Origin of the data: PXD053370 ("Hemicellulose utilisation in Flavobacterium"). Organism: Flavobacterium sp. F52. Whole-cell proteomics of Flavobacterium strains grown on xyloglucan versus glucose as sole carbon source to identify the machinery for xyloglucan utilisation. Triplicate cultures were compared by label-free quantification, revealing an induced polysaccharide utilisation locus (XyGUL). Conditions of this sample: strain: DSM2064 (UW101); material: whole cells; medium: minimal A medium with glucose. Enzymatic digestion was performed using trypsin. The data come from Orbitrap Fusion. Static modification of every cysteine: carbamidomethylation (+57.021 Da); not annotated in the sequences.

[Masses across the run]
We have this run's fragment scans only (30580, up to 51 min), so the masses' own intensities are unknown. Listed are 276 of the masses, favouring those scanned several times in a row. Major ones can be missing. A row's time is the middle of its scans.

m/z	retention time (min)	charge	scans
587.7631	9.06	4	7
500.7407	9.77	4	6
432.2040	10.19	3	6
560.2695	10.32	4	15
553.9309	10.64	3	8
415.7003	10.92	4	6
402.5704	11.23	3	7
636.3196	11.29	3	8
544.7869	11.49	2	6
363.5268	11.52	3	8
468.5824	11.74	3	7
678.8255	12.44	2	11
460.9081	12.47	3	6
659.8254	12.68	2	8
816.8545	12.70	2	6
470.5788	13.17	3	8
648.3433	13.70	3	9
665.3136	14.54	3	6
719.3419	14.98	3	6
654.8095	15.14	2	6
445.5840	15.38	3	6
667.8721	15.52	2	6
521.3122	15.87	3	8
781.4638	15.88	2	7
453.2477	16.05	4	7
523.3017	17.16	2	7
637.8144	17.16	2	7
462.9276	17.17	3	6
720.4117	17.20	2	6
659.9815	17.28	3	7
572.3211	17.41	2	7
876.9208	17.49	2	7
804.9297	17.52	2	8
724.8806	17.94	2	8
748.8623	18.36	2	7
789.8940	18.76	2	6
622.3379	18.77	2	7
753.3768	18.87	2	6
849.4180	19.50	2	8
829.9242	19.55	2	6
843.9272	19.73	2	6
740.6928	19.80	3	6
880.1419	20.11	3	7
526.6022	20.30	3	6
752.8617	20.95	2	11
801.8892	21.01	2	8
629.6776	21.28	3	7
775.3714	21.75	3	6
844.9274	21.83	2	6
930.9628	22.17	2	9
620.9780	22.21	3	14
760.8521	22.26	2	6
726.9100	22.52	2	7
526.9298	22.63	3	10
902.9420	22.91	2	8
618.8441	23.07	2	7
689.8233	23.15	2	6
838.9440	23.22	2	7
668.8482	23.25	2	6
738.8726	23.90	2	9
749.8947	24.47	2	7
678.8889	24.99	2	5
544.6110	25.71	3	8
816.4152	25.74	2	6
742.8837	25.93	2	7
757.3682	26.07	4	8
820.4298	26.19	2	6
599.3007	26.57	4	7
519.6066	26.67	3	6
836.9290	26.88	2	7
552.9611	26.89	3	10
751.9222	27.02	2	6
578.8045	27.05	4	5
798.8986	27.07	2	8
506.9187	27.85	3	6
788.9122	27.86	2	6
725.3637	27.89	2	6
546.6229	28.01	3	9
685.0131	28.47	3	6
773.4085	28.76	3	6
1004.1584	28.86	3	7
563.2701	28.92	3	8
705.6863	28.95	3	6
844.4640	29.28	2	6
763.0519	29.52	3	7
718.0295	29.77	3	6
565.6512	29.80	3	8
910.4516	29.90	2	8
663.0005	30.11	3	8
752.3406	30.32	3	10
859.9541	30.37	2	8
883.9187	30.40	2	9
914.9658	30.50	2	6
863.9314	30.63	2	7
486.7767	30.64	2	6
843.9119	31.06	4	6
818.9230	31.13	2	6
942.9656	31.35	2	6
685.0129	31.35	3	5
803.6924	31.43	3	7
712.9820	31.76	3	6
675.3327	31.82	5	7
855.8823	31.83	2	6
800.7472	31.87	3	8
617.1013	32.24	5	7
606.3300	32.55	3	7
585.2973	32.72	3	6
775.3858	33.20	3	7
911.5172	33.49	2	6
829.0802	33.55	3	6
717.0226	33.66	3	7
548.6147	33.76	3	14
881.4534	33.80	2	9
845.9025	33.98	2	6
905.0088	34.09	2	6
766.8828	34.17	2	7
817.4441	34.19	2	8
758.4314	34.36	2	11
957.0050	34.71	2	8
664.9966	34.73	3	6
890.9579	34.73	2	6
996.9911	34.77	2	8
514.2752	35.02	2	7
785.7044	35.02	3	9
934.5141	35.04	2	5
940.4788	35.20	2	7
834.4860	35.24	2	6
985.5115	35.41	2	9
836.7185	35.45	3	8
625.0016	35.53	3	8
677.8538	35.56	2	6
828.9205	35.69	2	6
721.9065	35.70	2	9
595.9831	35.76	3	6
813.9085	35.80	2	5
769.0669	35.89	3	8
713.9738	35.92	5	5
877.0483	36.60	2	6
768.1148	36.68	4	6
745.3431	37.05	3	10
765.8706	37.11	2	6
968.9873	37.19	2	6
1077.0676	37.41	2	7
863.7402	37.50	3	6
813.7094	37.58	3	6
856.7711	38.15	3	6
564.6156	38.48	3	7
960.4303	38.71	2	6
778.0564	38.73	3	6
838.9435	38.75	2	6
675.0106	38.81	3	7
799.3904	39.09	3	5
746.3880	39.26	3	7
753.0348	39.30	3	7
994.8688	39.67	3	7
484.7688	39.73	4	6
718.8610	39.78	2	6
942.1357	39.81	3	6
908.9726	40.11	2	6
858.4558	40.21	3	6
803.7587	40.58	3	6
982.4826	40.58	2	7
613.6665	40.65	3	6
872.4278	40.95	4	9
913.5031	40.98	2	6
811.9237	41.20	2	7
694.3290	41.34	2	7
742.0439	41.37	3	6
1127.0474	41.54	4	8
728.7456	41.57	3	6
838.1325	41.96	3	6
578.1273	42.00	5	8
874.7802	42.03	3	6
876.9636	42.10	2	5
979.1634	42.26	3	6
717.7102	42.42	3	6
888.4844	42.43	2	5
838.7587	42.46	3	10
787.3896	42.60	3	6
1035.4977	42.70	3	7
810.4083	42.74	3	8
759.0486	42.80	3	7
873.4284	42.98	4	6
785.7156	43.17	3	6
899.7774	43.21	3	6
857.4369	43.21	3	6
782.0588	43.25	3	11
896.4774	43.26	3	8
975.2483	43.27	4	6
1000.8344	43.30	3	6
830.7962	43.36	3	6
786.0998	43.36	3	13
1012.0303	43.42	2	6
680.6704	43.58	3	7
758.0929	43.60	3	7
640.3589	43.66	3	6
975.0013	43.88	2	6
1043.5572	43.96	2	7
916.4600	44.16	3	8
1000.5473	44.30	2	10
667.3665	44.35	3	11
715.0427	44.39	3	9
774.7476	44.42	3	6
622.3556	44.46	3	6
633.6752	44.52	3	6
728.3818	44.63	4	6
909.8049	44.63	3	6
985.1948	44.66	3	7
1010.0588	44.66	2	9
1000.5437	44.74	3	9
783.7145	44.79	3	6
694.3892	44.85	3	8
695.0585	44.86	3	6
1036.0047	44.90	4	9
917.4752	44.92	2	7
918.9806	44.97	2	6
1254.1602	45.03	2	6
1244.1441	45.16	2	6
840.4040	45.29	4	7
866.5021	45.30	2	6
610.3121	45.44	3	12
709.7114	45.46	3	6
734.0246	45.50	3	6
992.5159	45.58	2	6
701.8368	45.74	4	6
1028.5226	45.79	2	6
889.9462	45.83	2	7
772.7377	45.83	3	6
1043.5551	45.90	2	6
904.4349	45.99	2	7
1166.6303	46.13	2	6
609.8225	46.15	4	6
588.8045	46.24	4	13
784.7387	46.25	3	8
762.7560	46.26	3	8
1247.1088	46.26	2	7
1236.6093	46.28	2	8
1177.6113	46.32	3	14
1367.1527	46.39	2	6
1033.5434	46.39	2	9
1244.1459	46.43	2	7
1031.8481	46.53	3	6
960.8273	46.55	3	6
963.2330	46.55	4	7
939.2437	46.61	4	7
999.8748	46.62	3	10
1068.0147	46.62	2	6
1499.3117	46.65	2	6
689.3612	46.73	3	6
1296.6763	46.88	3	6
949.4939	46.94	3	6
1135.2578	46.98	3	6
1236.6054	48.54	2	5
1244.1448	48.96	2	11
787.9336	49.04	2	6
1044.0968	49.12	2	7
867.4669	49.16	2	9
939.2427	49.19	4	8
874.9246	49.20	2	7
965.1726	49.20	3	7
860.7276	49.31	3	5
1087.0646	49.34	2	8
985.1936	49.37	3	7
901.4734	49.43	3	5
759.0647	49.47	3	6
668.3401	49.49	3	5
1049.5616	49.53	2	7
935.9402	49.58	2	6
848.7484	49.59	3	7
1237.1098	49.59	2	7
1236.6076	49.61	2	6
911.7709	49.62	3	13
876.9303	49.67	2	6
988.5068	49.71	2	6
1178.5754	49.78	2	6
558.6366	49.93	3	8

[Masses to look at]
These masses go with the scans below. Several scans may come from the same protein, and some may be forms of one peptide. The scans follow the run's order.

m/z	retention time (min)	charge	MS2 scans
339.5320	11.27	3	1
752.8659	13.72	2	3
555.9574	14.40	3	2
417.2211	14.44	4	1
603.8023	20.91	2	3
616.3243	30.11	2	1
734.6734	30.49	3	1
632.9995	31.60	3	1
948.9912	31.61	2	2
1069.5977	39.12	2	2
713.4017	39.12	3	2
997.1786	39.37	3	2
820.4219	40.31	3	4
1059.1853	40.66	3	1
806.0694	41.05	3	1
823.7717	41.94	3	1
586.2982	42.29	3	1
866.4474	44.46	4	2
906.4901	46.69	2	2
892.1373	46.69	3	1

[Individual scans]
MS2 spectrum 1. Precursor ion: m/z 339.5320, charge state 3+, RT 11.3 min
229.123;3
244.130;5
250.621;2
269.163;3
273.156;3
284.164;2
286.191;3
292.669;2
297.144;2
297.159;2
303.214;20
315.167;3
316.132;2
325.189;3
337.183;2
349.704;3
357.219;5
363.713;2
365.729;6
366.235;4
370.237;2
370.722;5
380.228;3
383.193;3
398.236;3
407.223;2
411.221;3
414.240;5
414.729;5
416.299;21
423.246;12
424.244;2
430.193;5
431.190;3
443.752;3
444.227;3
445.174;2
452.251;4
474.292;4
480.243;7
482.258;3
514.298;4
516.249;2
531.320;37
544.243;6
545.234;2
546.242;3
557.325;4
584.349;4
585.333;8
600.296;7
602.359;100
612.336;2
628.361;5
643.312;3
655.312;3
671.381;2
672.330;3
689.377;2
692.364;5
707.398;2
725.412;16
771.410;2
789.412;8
Interpreted peaks: nothing assigned
Peptide call: no peptide assigned

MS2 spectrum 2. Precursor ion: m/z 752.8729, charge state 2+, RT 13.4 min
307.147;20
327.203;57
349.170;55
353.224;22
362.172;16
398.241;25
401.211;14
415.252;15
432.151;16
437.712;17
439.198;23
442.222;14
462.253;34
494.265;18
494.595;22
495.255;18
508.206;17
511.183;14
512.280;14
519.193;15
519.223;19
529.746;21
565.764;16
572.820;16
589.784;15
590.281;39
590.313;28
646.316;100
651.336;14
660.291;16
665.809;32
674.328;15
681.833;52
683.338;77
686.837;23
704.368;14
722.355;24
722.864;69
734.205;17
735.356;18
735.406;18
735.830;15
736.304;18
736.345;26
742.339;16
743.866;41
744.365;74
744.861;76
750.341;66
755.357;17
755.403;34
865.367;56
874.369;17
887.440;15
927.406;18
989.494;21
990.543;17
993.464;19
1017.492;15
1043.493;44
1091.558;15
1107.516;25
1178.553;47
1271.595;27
Interpreted peaks:
y3: 349.170
y4: 462.253
y6: 590.313
y7: 750.341
y8: 865.367
y9: 993.464
y10: 1107.516
y11: 1178.553
y11++: 589.784
y12++: 646.316
y13++: 681.833
b4: 327.203
b5: 398.241
b6: 512.280
b8: 755.403
b11: 1043.493
b13: 1271.595
b6-H2O: 494.265
b6-NH3: 495.255
precursor-H2O++: 743.866
precursor-NH3++: 744.365
precursor-NH3++ iso1: 744.861
Peptide call: AAALANKDCGALDSK
Certainty: tentative
Runners-up: AAALANKDCGAIDSK - tentative

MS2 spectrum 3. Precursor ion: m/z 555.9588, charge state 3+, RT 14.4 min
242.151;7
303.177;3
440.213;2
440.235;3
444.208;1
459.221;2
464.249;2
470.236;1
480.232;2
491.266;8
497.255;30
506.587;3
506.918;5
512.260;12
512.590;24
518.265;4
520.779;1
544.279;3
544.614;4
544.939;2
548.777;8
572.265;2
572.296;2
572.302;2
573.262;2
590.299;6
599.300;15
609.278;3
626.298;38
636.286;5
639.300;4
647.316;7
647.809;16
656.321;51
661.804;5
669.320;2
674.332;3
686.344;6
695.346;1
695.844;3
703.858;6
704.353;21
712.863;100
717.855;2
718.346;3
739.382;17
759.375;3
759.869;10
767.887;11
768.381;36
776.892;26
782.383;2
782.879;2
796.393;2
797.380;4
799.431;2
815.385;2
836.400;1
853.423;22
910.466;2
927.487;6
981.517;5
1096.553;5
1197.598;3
Interpreted peaks:
y2: 303.177
y3: 440.235
y4: 497.255
y5: 626.298
y6: 739.382
y7: 853.423
y8: 981.517
y8++: 491.266
y9: 1096.553
y9++: 548.777
y10: 1197.598
y10++: 599.300
y11++: 656.321
y12++: 712.863
y13++: 776.892
y13+++: 518.265
b2: 242.151
b8: 927.487
b8++: 464.249
y4-NH3: 480.232
y5-NH3: 609.278
y7-NH3: 836.400
y10-H2O++: 590.299
y11-H2O++: 647.316
y11-NH3++: 647.809
y12-H2O++: 703.858
y12-NH3++: 704.353
y13-H2O++: 767.887
y13-NH3++: 768.381
b8-NH3: 910.466
int(INTD): 444.208
int(NTDK): 459.221
Peptide call: IQINTDKNIEGHQR
Certainty: firm

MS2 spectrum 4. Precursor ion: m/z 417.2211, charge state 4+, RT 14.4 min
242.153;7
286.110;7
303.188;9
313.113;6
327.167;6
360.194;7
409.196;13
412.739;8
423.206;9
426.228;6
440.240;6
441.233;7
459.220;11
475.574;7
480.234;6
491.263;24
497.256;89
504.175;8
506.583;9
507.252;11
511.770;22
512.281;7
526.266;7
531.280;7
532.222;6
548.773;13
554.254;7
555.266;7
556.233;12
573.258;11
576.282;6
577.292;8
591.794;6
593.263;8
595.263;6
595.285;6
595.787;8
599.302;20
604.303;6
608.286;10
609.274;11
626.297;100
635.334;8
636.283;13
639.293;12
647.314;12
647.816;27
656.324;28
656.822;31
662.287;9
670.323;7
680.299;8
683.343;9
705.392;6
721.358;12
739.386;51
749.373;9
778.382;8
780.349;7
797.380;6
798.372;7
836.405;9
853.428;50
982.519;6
Same neutral mass as scan 3, at another charge and at about the same time. Recurring here: scan 3's y4, y5, y6, y7, y8++, y9++, y10++ and y11++.
Interpreted peaks:
y3: 440.240
y4: 497.256
y5: 626.297
y6: 739.386
y7: 853.428
y8++: 491.263
y9++: 548.773
y10++: 599.302
y11++: 656.324
y12+++: 475.574
b2: 242.153
y3-NH3: 423.206
y4-NH3: 480.234
y5-H2O: 608.286
y5-NH3: 609.274
y7-NH3: 836.405
y11-H2O++: 647.314
y11-NH3++: 647.816
b9-NH3++: 512.281
int(NTDK): 459.220
y11++ iso1: 656.822
Peptide call: IQINTDKNIEGHQR
Certainty: firm

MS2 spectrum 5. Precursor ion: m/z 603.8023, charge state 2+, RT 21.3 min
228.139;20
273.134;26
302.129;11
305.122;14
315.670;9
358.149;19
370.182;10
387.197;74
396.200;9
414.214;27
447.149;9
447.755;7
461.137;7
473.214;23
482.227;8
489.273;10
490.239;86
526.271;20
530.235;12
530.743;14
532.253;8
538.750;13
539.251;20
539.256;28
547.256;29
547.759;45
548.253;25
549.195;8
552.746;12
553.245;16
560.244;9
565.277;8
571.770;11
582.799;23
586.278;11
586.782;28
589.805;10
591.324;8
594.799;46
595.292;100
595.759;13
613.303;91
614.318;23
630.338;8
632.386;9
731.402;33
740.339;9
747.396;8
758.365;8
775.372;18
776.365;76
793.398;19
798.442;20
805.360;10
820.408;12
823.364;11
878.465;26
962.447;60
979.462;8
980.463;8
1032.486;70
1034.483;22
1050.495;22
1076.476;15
Interpreted peaks:
y3: 387.197
y5: 630.338
y5++: 315.670
y6: 793.398
y7: 979.462
y7++: 490.239
y8++: 547.256
b3: 414.214
b6: 820.408
b8: 1032.486
y4-NH3: 526.271
y5-NH3: 613.303
y6-H2O: 775.372
y6-NH3: 776.365
y7-NH3: 962.447
y8-NH3: 1076.476
y8-NH3++: 538.750
b3-H2O: 396.200
b4-NH3: 560.244
precursor-H2O++: 594.799
precursor-NH3++: 595.292
y7 iso1: 980.463
Peptide call: LNWYSRPDR
Certainty: firm

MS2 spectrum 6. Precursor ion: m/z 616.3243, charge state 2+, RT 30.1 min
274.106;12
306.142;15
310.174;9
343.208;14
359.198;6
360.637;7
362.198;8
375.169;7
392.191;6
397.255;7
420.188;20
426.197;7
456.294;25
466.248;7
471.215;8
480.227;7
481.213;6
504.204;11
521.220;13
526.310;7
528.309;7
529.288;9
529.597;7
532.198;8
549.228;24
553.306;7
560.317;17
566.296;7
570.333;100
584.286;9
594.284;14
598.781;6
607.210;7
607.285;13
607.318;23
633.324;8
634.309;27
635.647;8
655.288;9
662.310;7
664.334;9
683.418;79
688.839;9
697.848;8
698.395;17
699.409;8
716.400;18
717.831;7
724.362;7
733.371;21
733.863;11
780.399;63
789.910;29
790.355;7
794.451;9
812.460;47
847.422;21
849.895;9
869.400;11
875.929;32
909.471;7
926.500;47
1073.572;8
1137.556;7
Interpreted peaks:
y3: 343.208
y4: 456.294
y5: 570.333
y6: 683.418
y7: 812.460
y8: 926.500
y9: 1073.572
b3: 306.142
b4: 420.188
b5: 549.228
b6: 662.310
y5-NH3: 553.306
y7-H2O: 794.451
y8-NH3: 909.471
b5-NH3: 532.198
a4: 392.191
precursor-H2O++: 607.318
int(NEIN): 471.215
Peptide call: TGFNEINLPAR
Certainty: firm

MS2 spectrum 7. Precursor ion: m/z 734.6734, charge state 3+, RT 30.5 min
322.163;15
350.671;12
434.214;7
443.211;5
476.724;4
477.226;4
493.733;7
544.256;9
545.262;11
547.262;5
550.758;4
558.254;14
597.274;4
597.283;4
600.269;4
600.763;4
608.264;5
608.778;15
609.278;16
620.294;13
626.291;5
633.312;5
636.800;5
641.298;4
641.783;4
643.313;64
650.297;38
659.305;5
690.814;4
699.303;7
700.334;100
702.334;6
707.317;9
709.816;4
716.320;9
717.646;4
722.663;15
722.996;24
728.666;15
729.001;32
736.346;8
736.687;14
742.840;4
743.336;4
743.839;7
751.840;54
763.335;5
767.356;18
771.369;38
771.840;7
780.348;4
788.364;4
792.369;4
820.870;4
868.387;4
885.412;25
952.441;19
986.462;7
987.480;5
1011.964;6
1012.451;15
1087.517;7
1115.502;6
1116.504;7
Interpreted peaks:
y7: 643.313
y7++: 322.163
y8: 700.334
y8++: 350.671
y9: 771.369
y10: 885.412
y10++: 443.211
y11: 986.462
y11++: 493.733
y12: 1087.517
y12++: 544.256
b3: 434.214
b4: 620.294
b5: 767.356
b7: 952.441
b7++: 476.724
b8: 1115.502
b8++: 558.254
b9++: 608.778
b10++: 659.305
b11++: 716.320
b12++: 751.840
b13++: 780.348
y7-NH3: 626.291
y10-NH3: 868.387
y15-NH3++: 709.816
b9-NH3++: 600.269
b10-H2O++: 650.297
b11-H2O++: 707.317
b12-H2O++: 742.840
b12-NH3++: 743.336
b13-NH3++: 771.840
precursor-H2O+++: 728.666
precursor-NH3+++: 729.001
b7++ iso1: 477.226
b9++ iso1: 609.278
b8 iso1: 1116.504
Peptide call: RYNWFGQYTTNAGPGGEAGR
Certainty: firm

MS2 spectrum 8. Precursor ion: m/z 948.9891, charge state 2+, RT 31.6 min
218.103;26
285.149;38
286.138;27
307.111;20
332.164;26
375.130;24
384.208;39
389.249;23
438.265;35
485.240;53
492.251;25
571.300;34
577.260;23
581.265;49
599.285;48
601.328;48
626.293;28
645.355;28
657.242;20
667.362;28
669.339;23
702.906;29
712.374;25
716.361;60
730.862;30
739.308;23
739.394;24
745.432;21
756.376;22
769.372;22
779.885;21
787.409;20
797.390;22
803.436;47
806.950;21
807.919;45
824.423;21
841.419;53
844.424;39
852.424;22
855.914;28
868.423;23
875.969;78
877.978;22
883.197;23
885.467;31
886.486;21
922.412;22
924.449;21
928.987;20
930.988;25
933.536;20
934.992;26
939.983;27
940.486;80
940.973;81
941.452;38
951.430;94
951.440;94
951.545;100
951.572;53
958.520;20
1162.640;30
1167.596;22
Interpreted peaks:
y3: 438.265
y4: 601.328
y5: 716.361
y6: 844.424
b3: 384.208
b5: 599.285
b6: 712.374
b7: 841.419
y9-H2O: 1167.596
a5: 571.300
precursor-H2O++: 939.983
precursor-NH3++: 940.486
Peptide call: FHVTNIELVQDYYKK
Certainty: good

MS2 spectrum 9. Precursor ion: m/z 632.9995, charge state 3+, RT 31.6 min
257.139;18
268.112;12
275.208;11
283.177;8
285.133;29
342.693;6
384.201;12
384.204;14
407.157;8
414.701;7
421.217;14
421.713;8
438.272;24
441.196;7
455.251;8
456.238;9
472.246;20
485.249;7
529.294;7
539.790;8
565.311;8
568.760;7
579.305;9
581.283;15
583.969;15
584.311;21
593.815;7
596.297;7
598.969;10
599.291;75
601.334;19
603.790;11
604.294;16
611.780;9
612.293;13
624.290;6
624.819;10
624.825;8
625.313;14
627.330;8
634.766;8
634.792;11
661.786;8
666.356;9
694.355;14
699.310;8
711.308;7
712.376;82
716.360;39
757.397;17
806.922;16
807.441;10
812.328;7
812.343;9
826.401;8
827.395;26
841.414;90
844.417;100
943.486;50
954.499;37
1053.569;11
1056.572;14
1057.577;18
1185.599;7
The same neutral mass as scan 8, in a different charge state and at about the same time. Recurring here: scan 8's b3, b5, b6, b7, y3, y4, y5 and y6.
Interpreted peaks:
y2: 275.208
y3: 438.272
y4: 601.334
y5: 716.360
y6: 844.417
y7: 943.486
y7++: 472.246
y8: 1056.572
y9: 1185.599
y12++: 757.397
y13++: 806.922
b2: 285.133
b3: 384.204
b4: 485.249
b5: 599.291
b6: 712.376
b7: 841.414
b7++: 421.217
b8: 954.499
b9: 1053.569
y4-NH3: 584.311
y6-H2O: 826.401
y6-NH3: 827.395
b5-H2O: 581.283
a2: 257.139
precursor-NH3+++: 627.330
int(QDY): 407.157
y8 iso1: 1057.577
Peptide call: FHVTNIELVQDYYKK
Certainty: firm

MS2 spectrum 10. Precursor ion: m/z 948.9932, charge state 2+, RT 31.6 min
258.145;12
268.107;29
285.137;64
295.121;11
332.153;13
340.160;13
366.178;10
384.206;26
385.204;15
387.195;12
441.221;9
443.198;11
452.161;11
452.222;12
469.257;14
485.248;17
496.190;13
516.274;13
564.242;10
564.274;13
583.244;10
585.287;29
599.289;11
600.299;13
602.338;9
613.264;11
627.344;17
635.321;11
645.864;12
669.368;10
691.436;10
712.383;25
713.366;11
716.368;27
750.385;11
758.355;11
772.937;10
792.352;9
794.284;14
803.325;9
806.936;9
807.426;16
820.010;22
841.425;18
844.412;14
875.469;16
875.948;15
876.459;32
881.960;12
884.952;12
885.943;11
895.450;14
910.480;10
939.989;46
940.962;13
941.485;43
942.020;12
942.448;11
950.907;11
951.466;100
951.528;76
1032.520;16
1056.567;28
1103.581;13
The same neutral mass as scan 9, in a different charge state and at about the same time. The peaks in common include that scan's b4, b5, b6, b7, y5, y6, y8 and y13++.
Interpreted peaks:
y5: 716.368
y6: 844.412
y8: 1056.567
y13++: 806.936
y14++: 875.469
b2: 285.137
b3: 384.206
b4: 485.248
b5: 599.289
b6: 712.383
b7: 841.425
b14++: 875.948
precursor-H2O++: 939.989
Peptide call: FHVTNIELVQDYYKK
Certainty: firm

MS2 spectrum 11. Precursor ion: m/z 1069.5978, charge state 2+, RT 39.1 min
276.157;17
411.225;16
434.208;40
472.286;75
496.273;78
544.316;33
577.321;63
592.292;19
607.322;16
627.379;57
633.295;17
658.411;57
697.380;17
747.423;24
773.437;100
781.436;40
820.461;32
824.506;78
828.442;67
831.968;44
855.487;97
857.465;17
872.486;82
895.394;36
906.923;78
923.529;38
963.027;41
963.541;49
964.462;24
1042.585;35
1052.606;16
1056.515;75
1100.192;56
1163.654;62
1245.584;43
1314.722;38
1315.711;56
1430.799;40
Interpreted peaks:
y2: 276.157
y5: 577.321
y7: 747.423
y12: 1314.722
y16++: 855.487
b11: 1163.654
b15++: 781.436
b16++: 831.968
b4-H2O: 411.225
b14-H2O: 1430.799
b18-NH3++: 923.529
Peptide call: LTVDAPVKPELVEGITSIEK
Certainty: good

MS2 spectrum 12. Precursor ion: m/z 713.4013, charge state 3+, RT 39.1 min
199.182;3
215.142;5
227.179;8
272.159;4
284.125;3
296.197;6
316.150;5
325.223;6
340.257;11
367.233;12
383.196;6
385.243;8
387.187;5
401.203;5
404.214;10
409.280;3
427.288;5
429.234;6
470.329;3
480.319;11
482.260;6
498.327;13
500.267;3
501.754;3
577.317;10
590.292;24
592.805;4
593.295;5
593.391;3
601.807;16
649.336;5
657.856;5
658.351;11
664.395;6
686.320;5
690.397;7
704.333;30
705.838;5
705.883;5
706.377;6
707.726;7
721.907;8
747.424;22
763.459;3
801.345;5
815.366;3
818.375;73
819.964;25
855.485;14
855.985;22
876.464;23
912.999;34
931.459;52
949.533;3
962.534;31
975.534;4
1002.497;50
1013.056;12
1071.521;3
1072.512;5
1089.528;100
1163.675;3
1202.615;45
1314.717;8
The same neutral mass as scan 11, at another charge and at about the same time. Shared peaks include that scan's b11, y5, y7, y12 and y16++.
Interpreted peaks:
y5: 577.317
y6: 690.397
y7: 747.424
y8: 876.464
y9: 975.534
y12: 1314.717
y12++: 657.856
y13++: 721.907
y15++: 819.964
y16++: 855.485
y17++: 912.999
y18++: 962.534
y19++: 1013.056
b2: 215.142
b4: 429.234
b5: 500.267
b11: 1163.675
b3-H2O: 296.197
b5-H2O: 482.260
precursor-NH3+++: 707.726
int(GIT): 272.159
int(DAP): 284.125
int(TVD): 316.150
int(PVK): 325.223
int(TVDA): 387.187
int(EGIT): 401.203
y16++ iso1: 855.985
Peptide call: LTVDAPVKPELVEGITSIEK
Certainty: firm

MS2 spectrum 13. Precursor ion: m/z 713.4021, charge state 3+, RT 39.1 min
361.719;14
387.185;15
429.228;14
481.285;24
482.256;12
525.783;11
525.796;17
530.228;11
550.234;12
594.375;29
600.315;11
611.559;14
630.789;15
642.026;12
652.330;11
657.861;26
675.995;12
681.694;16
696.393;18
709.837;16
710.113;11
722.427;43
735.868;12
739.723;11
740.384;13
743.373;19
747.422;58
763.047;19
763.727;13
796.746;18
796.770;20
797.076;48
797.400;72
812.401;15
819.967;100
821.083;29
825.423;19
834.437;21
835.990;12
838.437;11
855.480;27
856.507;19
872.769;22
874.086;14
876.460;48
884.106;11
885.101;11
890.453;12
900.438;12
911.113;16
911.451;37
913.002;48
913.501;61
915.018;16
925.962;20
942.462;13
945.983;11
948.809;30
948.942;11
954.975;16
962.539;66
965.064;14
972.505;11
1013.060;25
The same precursor as scan 12 and at about the same time. The peaks in common include that scan's y7, y8, y12++, y15++, y16++, y17++, y18++ and y19++.
Interpreted peaks:
y7: 747.422
y8: 876.460
y12++: 657.861
y15++: 819.967
y16++: 855.480
y17++: 913.002
y18++: 962.539
y18+++: 642.026
y19++: 1013.060
b4: 429.228
b7: 696.393
b10++: 525.796
b5-H2O: 482.256
int(TVDA): 387.185
y17++ iso1: 913.501
Peptide call: LTVDAPVKPELVEGITSIEK
Certainty: firm

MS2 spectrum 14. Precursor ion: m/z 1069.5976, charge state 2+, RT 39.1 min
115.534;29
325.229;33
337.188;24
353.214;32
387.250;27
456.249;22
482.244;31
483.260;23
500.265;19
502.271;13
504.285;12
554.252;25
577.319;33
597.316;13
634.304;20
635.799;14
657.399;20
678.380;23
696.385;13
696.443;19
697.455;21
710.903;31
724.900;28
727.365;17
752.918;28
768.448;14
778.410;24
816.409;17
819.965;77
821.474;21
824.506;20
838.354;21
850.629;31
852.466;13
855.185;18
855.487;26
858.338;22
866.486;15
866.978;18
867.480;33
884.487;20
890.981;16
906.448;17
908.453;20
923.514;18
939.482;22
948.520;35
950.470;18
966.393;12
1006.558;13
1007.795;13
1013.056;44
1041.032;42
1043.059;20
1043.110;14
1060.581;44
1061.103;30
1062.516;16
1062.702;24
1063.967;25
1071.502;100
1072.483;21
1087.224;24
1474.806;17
The same neutral mass as scan 12, in a different charge state and at about the same time. The peaks in common include that scan's b5, y5, y15++, y16++ and y19++.
Interpreted peaks:
y5: 577.319
y15++: 819.965
y16++: 855.487
y19++: 1013.056
b5: 500.265
b6: 597.316
b7: 696.385
b14++: 724.900
b7-H2O: 678.380
b17-H2O++: 866.486
b17-NH3++: 866.978
b18-NH3++: 923.514
precursor-H2O++: 1060.581
precursor-NH3++: 1061.103
b17-NH3++ iso1: 867.480
Peptide call: LTVDAPVKPELVEGITSIEK
Certainty: good

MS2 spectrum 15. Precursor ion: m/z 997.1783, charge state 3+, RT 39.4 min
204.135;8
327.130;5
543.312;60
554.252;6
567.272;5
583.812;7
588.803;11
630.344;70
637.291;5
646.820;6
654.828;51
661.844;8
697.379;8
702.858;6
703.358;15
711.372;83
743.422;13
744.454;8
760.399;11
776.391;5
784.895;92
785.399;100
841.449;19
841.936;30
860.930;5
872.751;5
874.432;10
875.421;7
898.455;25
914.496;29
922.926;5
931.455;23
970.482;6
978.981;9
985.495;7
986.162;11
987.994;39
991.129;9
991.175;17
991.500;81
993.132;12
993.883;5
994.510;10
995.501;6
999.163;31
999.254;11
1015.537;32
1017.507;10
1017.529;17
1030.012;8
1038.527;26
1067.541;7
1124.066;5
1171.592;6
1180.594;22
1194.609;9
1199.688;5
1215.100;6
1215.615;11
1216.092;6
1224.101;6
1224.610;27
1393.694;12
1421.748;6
Interpreted peaks:
y2: 204.135
y5: 543.312
y6: 630.344
y7: 743.422
y9: 914.496
y10: 1015.537
y15++: 784.895
y16++: 841.449
y17++: 898.455
b10: 994.510
b12: 1194.609
b13++: 654.828
b14: 1421.748
b14++: 711.372
b17++: 874.432
b18++: 931.455
b19++: 987.994
b20++: 1038.527
b22++: 1124.066
b23++: 1180.594
b24++: 1224.101
b27++: 1393.694
y15-NH3++: 776.391
b12-H2O++: 588.803
b14-NH3++: 702.858
b18-NH3++: 922.926
b19-H2O++: 978.981
b20-NH3++: 1030.012
b23-H2O++: 1171.592
b24-H2O++: 1215.100
b24-NH3++: 1215.615
precursor-H2O+++: 991.175
precursor-NH3+++: 991.500
int(PDN): 327.130
int(PDNNL): 554.252
y15++ iso1: 785.399
Peptide call: GVTTNDGHVISINLPDNNLTGNISPEIGK
Certainty: good

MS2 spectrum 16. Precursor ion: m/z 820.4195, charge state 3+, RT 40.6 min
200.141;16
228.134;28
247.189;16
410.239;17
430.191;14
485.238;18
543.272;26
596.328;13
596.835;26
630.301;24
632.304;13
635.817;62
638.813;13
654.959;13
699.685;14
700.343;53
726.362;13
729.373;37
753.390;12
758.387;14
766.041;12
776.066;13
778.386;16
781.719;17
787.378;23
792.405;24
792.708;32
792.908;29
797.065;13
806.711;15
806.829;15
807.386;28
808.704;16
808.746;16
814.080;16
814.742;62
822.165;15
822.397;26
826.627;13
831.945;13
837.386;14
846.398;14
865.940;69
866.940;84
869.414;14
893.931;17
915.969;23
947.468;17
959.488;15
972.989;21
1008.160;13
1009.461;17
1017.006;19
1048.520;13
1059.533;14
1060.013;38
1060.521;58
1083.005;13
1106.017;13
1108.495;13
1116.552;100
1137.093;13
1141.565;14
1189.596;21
Interpreted peaks: nothing assigned
Peptide call: no peptide assigned

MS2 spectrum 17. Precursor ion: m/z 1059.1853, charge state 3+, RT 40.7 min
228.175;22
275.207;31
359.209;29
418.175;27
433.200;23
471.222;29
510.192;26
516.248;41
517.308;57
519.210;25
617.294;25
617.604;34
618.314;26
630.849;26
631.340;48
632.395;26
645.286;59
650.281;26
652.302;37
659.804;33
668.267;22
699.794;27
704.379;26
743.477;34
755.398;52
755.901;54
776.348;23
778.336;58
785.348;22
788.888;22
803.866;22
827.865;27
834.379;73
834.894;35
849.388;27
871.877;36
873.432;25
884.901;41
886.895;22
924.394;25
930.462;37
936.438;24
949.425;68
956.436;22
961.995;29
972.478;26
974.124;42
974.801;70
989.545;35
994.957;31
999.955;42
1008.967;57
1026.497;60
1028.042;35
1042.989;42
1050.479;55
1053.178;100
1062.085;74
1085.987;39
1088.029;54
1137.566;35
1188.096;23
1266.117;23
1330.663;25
Interpreted peaks:
y2: 275.207
y5: 517.308
y7: 743.477
y12++: 630.849
y13++: 704.379
y18++: 961.995
y20++: 1088.029
y21++: 1137.566
y24++: 1266.117
y25++: 1330.663
b5: 516.248
b6: 645.286
b16++: 834.379
b17++: 884.901
b19++: 1008.967
b8-H2O: 785.348
b18-H2O++: 949.425
b19-H2O++: 999.955
b20-H2O++: 1050.479
b21-H2O++: 1085.987
a3: 228.175
a6: 617.294
precursor-H2O+++: 1053.178
Peptide call: VGVMEEGTVVHDGDEITFTTAEDIIGNAKK
Certainty: good

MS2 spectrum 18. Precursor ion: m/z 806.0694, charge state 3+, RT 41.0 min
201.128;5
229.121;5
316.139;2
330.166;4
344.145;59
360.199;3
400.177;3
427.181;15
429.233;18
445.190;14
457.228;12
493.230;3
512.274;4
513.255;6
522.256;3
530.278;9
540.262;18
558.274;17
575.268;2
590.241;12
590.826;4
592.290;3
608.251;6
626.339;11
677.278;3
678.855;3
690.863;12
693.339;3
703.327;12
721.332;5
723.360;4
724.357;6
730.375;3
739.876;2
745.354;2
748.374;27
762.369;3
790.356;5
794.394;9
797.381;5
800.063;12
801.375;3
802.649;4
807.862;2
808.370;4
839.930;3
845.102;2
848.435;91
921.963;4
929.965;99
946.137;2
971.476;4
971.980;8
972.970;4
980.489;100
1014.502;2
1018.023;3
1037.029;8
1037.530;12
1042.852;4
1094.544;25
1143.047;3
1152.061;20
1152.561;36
Interpreted peaks:
y10++: 590.826
y11++: 626.339
y12++: 690.863
y13++: 748.374
y15++: 848.435
y16++: 929.965
y17++: 980.489
y18++: 1037.029
y19++: 1094.544
y20++: 1152.061
b2: 229.121
b3: 344.145
b4: 457.228
b5: 558.274
b6: 721.332
b7: 808.370
y15-NH3++: 839.930
y17-H2O++: 971.476
y17-NH3++: 971.980
y20-H2O++: 1143.047
b5-H2O: 540.262
b6-H2O: 703.327
b7-H2O: 790.356
a4: 429.233
a5: 530.278
a6: 693.339
precursor-H2O+++: 800.063
int(DLT): 330.166
int(DDLT): 445.190
int(DLTY): 493.230
y18++ iso1: 1037.530
y20++ iso1: 1152.561
Peptide call: IDDLTYSIDEAGTTIVNTYRR
Certainty: firm

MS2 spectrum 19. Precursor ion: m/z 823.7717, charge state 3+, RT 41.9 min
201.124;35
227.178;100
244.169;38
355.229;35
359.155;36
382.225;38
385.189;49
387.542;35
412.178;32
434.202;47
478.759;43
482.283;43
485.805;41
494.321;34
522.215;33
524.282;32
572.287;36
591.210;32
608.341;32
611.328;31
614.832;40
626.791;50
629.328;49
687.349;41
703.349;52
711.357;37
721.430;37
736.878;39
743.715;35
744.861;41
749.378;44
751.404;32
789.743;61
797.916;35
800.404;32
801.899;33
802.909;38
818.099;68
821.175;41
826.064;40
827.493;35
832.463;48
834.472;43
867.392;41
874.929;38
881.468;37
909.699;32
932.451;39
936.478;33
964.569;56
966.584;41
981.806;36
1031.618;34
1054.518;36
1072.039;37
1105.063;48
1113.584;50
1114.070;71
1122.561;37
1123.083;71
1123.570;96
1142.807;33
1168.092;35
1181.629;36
Interpreted peaks:
y2: 244.169
y6: 721.430
y8++: 482.283
b2: 227.178
b9++: 572.287
b14++: 874.929
b18++: 1113.584
y7-H2O: 832.463
b12-H2O++: 744.861
b13-NH3++: 801.899
b18-NH3++: 1105.063
precursor-NH3+++: 818.099
int(TQE): 359.155
Peptide call: LITQEKWDEIYSLENLIHPK
Certainty: good

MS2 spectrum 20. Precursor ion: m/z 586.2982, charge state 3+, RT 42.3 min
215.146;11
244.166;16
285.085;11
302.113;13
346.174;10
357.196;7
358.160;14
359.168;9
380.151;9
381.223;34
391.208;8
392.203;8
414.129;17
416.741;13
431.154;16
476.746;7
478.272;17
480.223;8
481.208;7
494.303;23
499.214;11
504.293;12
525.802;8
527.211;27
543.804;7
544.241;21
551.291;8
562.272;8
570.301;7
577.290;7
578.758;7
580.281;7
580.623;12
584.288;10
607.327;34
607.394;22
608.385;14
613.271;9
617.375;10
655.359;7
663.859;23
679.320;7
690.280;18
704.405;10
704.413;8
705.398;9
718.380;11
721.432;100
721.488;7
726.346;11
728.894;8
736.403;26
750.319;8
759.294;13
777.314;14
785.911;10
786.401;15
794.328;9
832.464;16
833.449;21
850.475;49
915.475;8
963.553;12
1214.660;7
Interpreted peaks:
y2: 244.166
y3: 381.223
y4: 494.303
y5: 607.394
y6: 721.432
y7: 850.475
y8: 963.553
y9++: 525.802
y10++: 607.327
y13++: 785.911
b2: 302.113
b3: 431.154
b4: 544.241
b6: 794.328
y6-NH3: 704.413
y7-H2O: 832.464
y7-NH3: 833.449
y7-H2O++: 416.741
y11-NH3++: 655.359
precursor-NH3+++: 580.623
int(DEI): 358.160
int(NLIH): 478.272
Peptide call: WDEIYSLENLIHPK
Certainty: firm

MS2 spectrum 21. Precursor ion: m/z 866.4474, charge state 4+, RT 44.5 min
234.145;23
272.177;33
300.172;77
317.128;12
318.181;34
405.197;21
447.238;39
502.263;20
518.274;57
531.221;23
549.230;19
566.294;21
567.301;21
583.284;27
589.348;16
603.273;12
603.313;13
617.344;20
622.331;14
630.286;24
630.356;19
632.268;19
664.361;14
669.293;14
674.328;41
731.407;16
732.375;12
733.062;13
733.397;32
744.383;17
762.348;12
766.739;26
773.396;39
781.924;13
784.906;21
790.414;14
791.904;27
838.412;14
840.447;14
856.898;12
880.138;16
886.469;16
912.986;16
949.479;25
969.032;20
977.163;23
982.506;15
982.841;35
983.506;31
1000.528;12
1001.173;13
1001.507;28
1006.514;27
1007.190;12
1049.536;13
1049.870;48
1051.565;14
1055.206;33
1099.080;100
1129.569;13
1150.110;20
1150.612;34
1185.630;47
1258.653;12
Interpreted peaks:
y6: 674.328
y7: 773.396
y8: 886.469
y9: 1001.507
y11: 1129.569
y18++: 969.032
y20++: 1099.080
y20+++: 733.062
y21+++: 766.739
y22+++: 790.414
y23++: 1258.653
y26+++: 949.479
y27+++: 982.506
y29+++: 1055.206
b2: 300.172
b3: 447.238
b4: 518.274
b5: 617.344
b6: 732.375
y9-H2O: 983.506
a2: 272.177
a5: 589.348
int(FAV): 318.181
int(PYLQ): 502.263
int(PYLQK): 630.356
y20+++ iso1: 733.397
y27+++ iso1: 982.841
Peptide call: IWFAVDNTFATPYLQKPLDLGADIVMHSATK
Certainty: firm

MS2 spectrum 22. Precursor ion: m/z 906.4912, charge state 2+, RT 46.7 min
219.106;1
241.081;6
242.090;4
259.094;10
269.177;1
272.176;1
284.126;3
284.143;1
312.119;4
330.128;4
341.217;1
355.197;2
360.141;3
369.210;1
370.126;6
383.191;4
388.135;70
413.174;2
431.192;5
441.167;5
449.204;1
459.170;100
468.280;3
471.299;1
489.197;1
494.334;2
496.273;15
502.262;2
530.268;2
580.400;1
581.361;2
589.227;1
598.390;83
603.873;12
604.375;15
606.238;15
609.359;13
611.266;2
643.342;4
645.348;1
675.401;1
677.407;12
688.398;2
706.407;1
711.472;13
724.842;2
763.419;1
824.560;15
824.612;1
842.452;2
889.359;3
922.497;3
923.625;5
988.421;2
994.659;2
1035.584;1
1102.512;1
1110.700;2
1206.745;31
Interpreted peaks:
y6: 598.390
y7: 711.472
y8: 824.560
y9: 923.625
y10: 994.659
y12: 1206.745
y12++: 603.873
y13++: 677.407
b2: 259.094
b3: 388.135
b4: 459.170
b5: 606.238
b8: 889.359
b9: 988.421
y6-NH3: 581.361
b2-H2O: 241.081
b3-H2O: 370.126
a3: 360.141
int(EEA-H2O): 312.119
int(EEA): 330.128
int(PDAV): 383.191
int(AFPD): 431.192
int(PDAVL): 496.273
int(PDAVLI): 609.359
y12++ iso1: 604.375
Peptide call: [Acetyl]-SEEAFPDAVLIPLGIAK
Certainty: firm

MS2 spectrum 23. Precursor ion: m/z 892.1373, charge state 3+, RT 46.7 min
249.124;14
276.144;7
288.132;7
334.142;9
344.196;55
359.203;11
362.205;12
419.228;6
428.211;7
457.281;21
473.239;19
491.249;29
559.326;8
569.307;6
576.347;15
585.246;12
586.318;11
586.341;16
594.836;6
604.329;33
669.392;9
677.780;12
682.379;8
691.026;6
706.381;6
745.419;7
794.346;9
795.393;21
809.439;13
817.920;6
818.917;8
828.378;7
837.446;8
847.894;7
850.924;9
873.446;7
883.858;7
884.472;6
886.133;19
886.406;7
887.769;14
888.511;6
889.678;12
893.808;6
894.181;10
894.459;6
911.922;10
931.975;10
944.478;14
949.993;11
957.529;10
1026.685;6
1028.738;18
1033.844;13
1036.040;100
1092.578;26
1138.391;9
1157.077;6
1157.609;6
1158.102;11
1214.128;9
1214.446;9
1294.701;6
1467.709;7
Interpreted peaks:
y15++: 873.446
y18++: 1036.040
y19++: 1092.578
b2: 249.124
b3: 362.205
b4: 491.249
b5: 604.329
b3-H2O: 344.196
b4-H2O: 473.239
b5-H2O: 586.318
precursor-H2O+++: 886.133
Peptide call: FTIELPLDLTAAQIEEIVMKDER
Certainty: tentative

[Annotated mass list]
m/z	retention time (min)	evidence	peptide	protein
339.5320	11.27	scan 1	no label	-
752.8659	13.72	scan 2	AAALANKDCGALDSK (I or L uncertain)	Aspartate ammonia-lyase (A0A444W0C2)
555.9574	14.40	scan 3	IQINTDKNIEGHQR	-
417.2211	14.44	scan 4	IQINTDKNIEGHQR	-
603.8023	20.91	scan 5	LNWYSRPDR	-
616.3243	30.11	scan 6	TGFNEINLPAR	Aspartate ammonia-lyase (A0A444W0C2)
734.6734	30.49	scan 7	RYNWFGQYTTNAGPGGEAGR	-
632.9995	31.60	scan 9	FHVTNIELVQDYYKK	-
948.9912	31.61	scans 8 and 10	FHVTNIELVQDYYKK	-
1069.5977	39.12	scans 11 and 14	LTVDAPVKPELVEGITSIEK	-
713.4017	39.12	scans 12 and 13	LTVDAPVKPELVEGITSIEK	-
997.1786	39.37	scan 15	GVTTNDGHVISINLPDNNLTGNISPEIGK	-
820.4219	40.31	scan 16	no label	-
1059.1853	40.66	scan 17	VGVMEEGTVVHDGDEITFTTAEDIIGNAKK	-
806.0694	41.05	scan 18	IDDLTYSIDEAGTTIVNTYRR	-
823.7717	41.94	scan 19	LITQEKWDEIYSLENLIHPK	Aspartate ammonia-lyase (A0A444W0C2)
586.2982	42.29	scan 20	WDEIYSLENLIHPK	Aspartate ammonia-lyase (A0A444W0C2)
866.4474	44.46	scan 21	IWFAVDNTFATPYLQKPLDLGADIVMHSATK	-
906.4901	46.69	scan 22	[Acetyl]-SEEAFPDAVLIPLGIAK	-
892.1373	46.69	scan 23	FTIELPLDLTAAQIEEIVMKDER (uncertain)	-

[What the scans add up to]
- Scans 2, 6, 19 and 20: 4 peptides of Aspartate ammonia-lyase (NU08_1976, A0A444W0C2, Flavobacterium anhuiense). These scans cover residues 56-70, 305-315 and 446-465 of its 469 residues.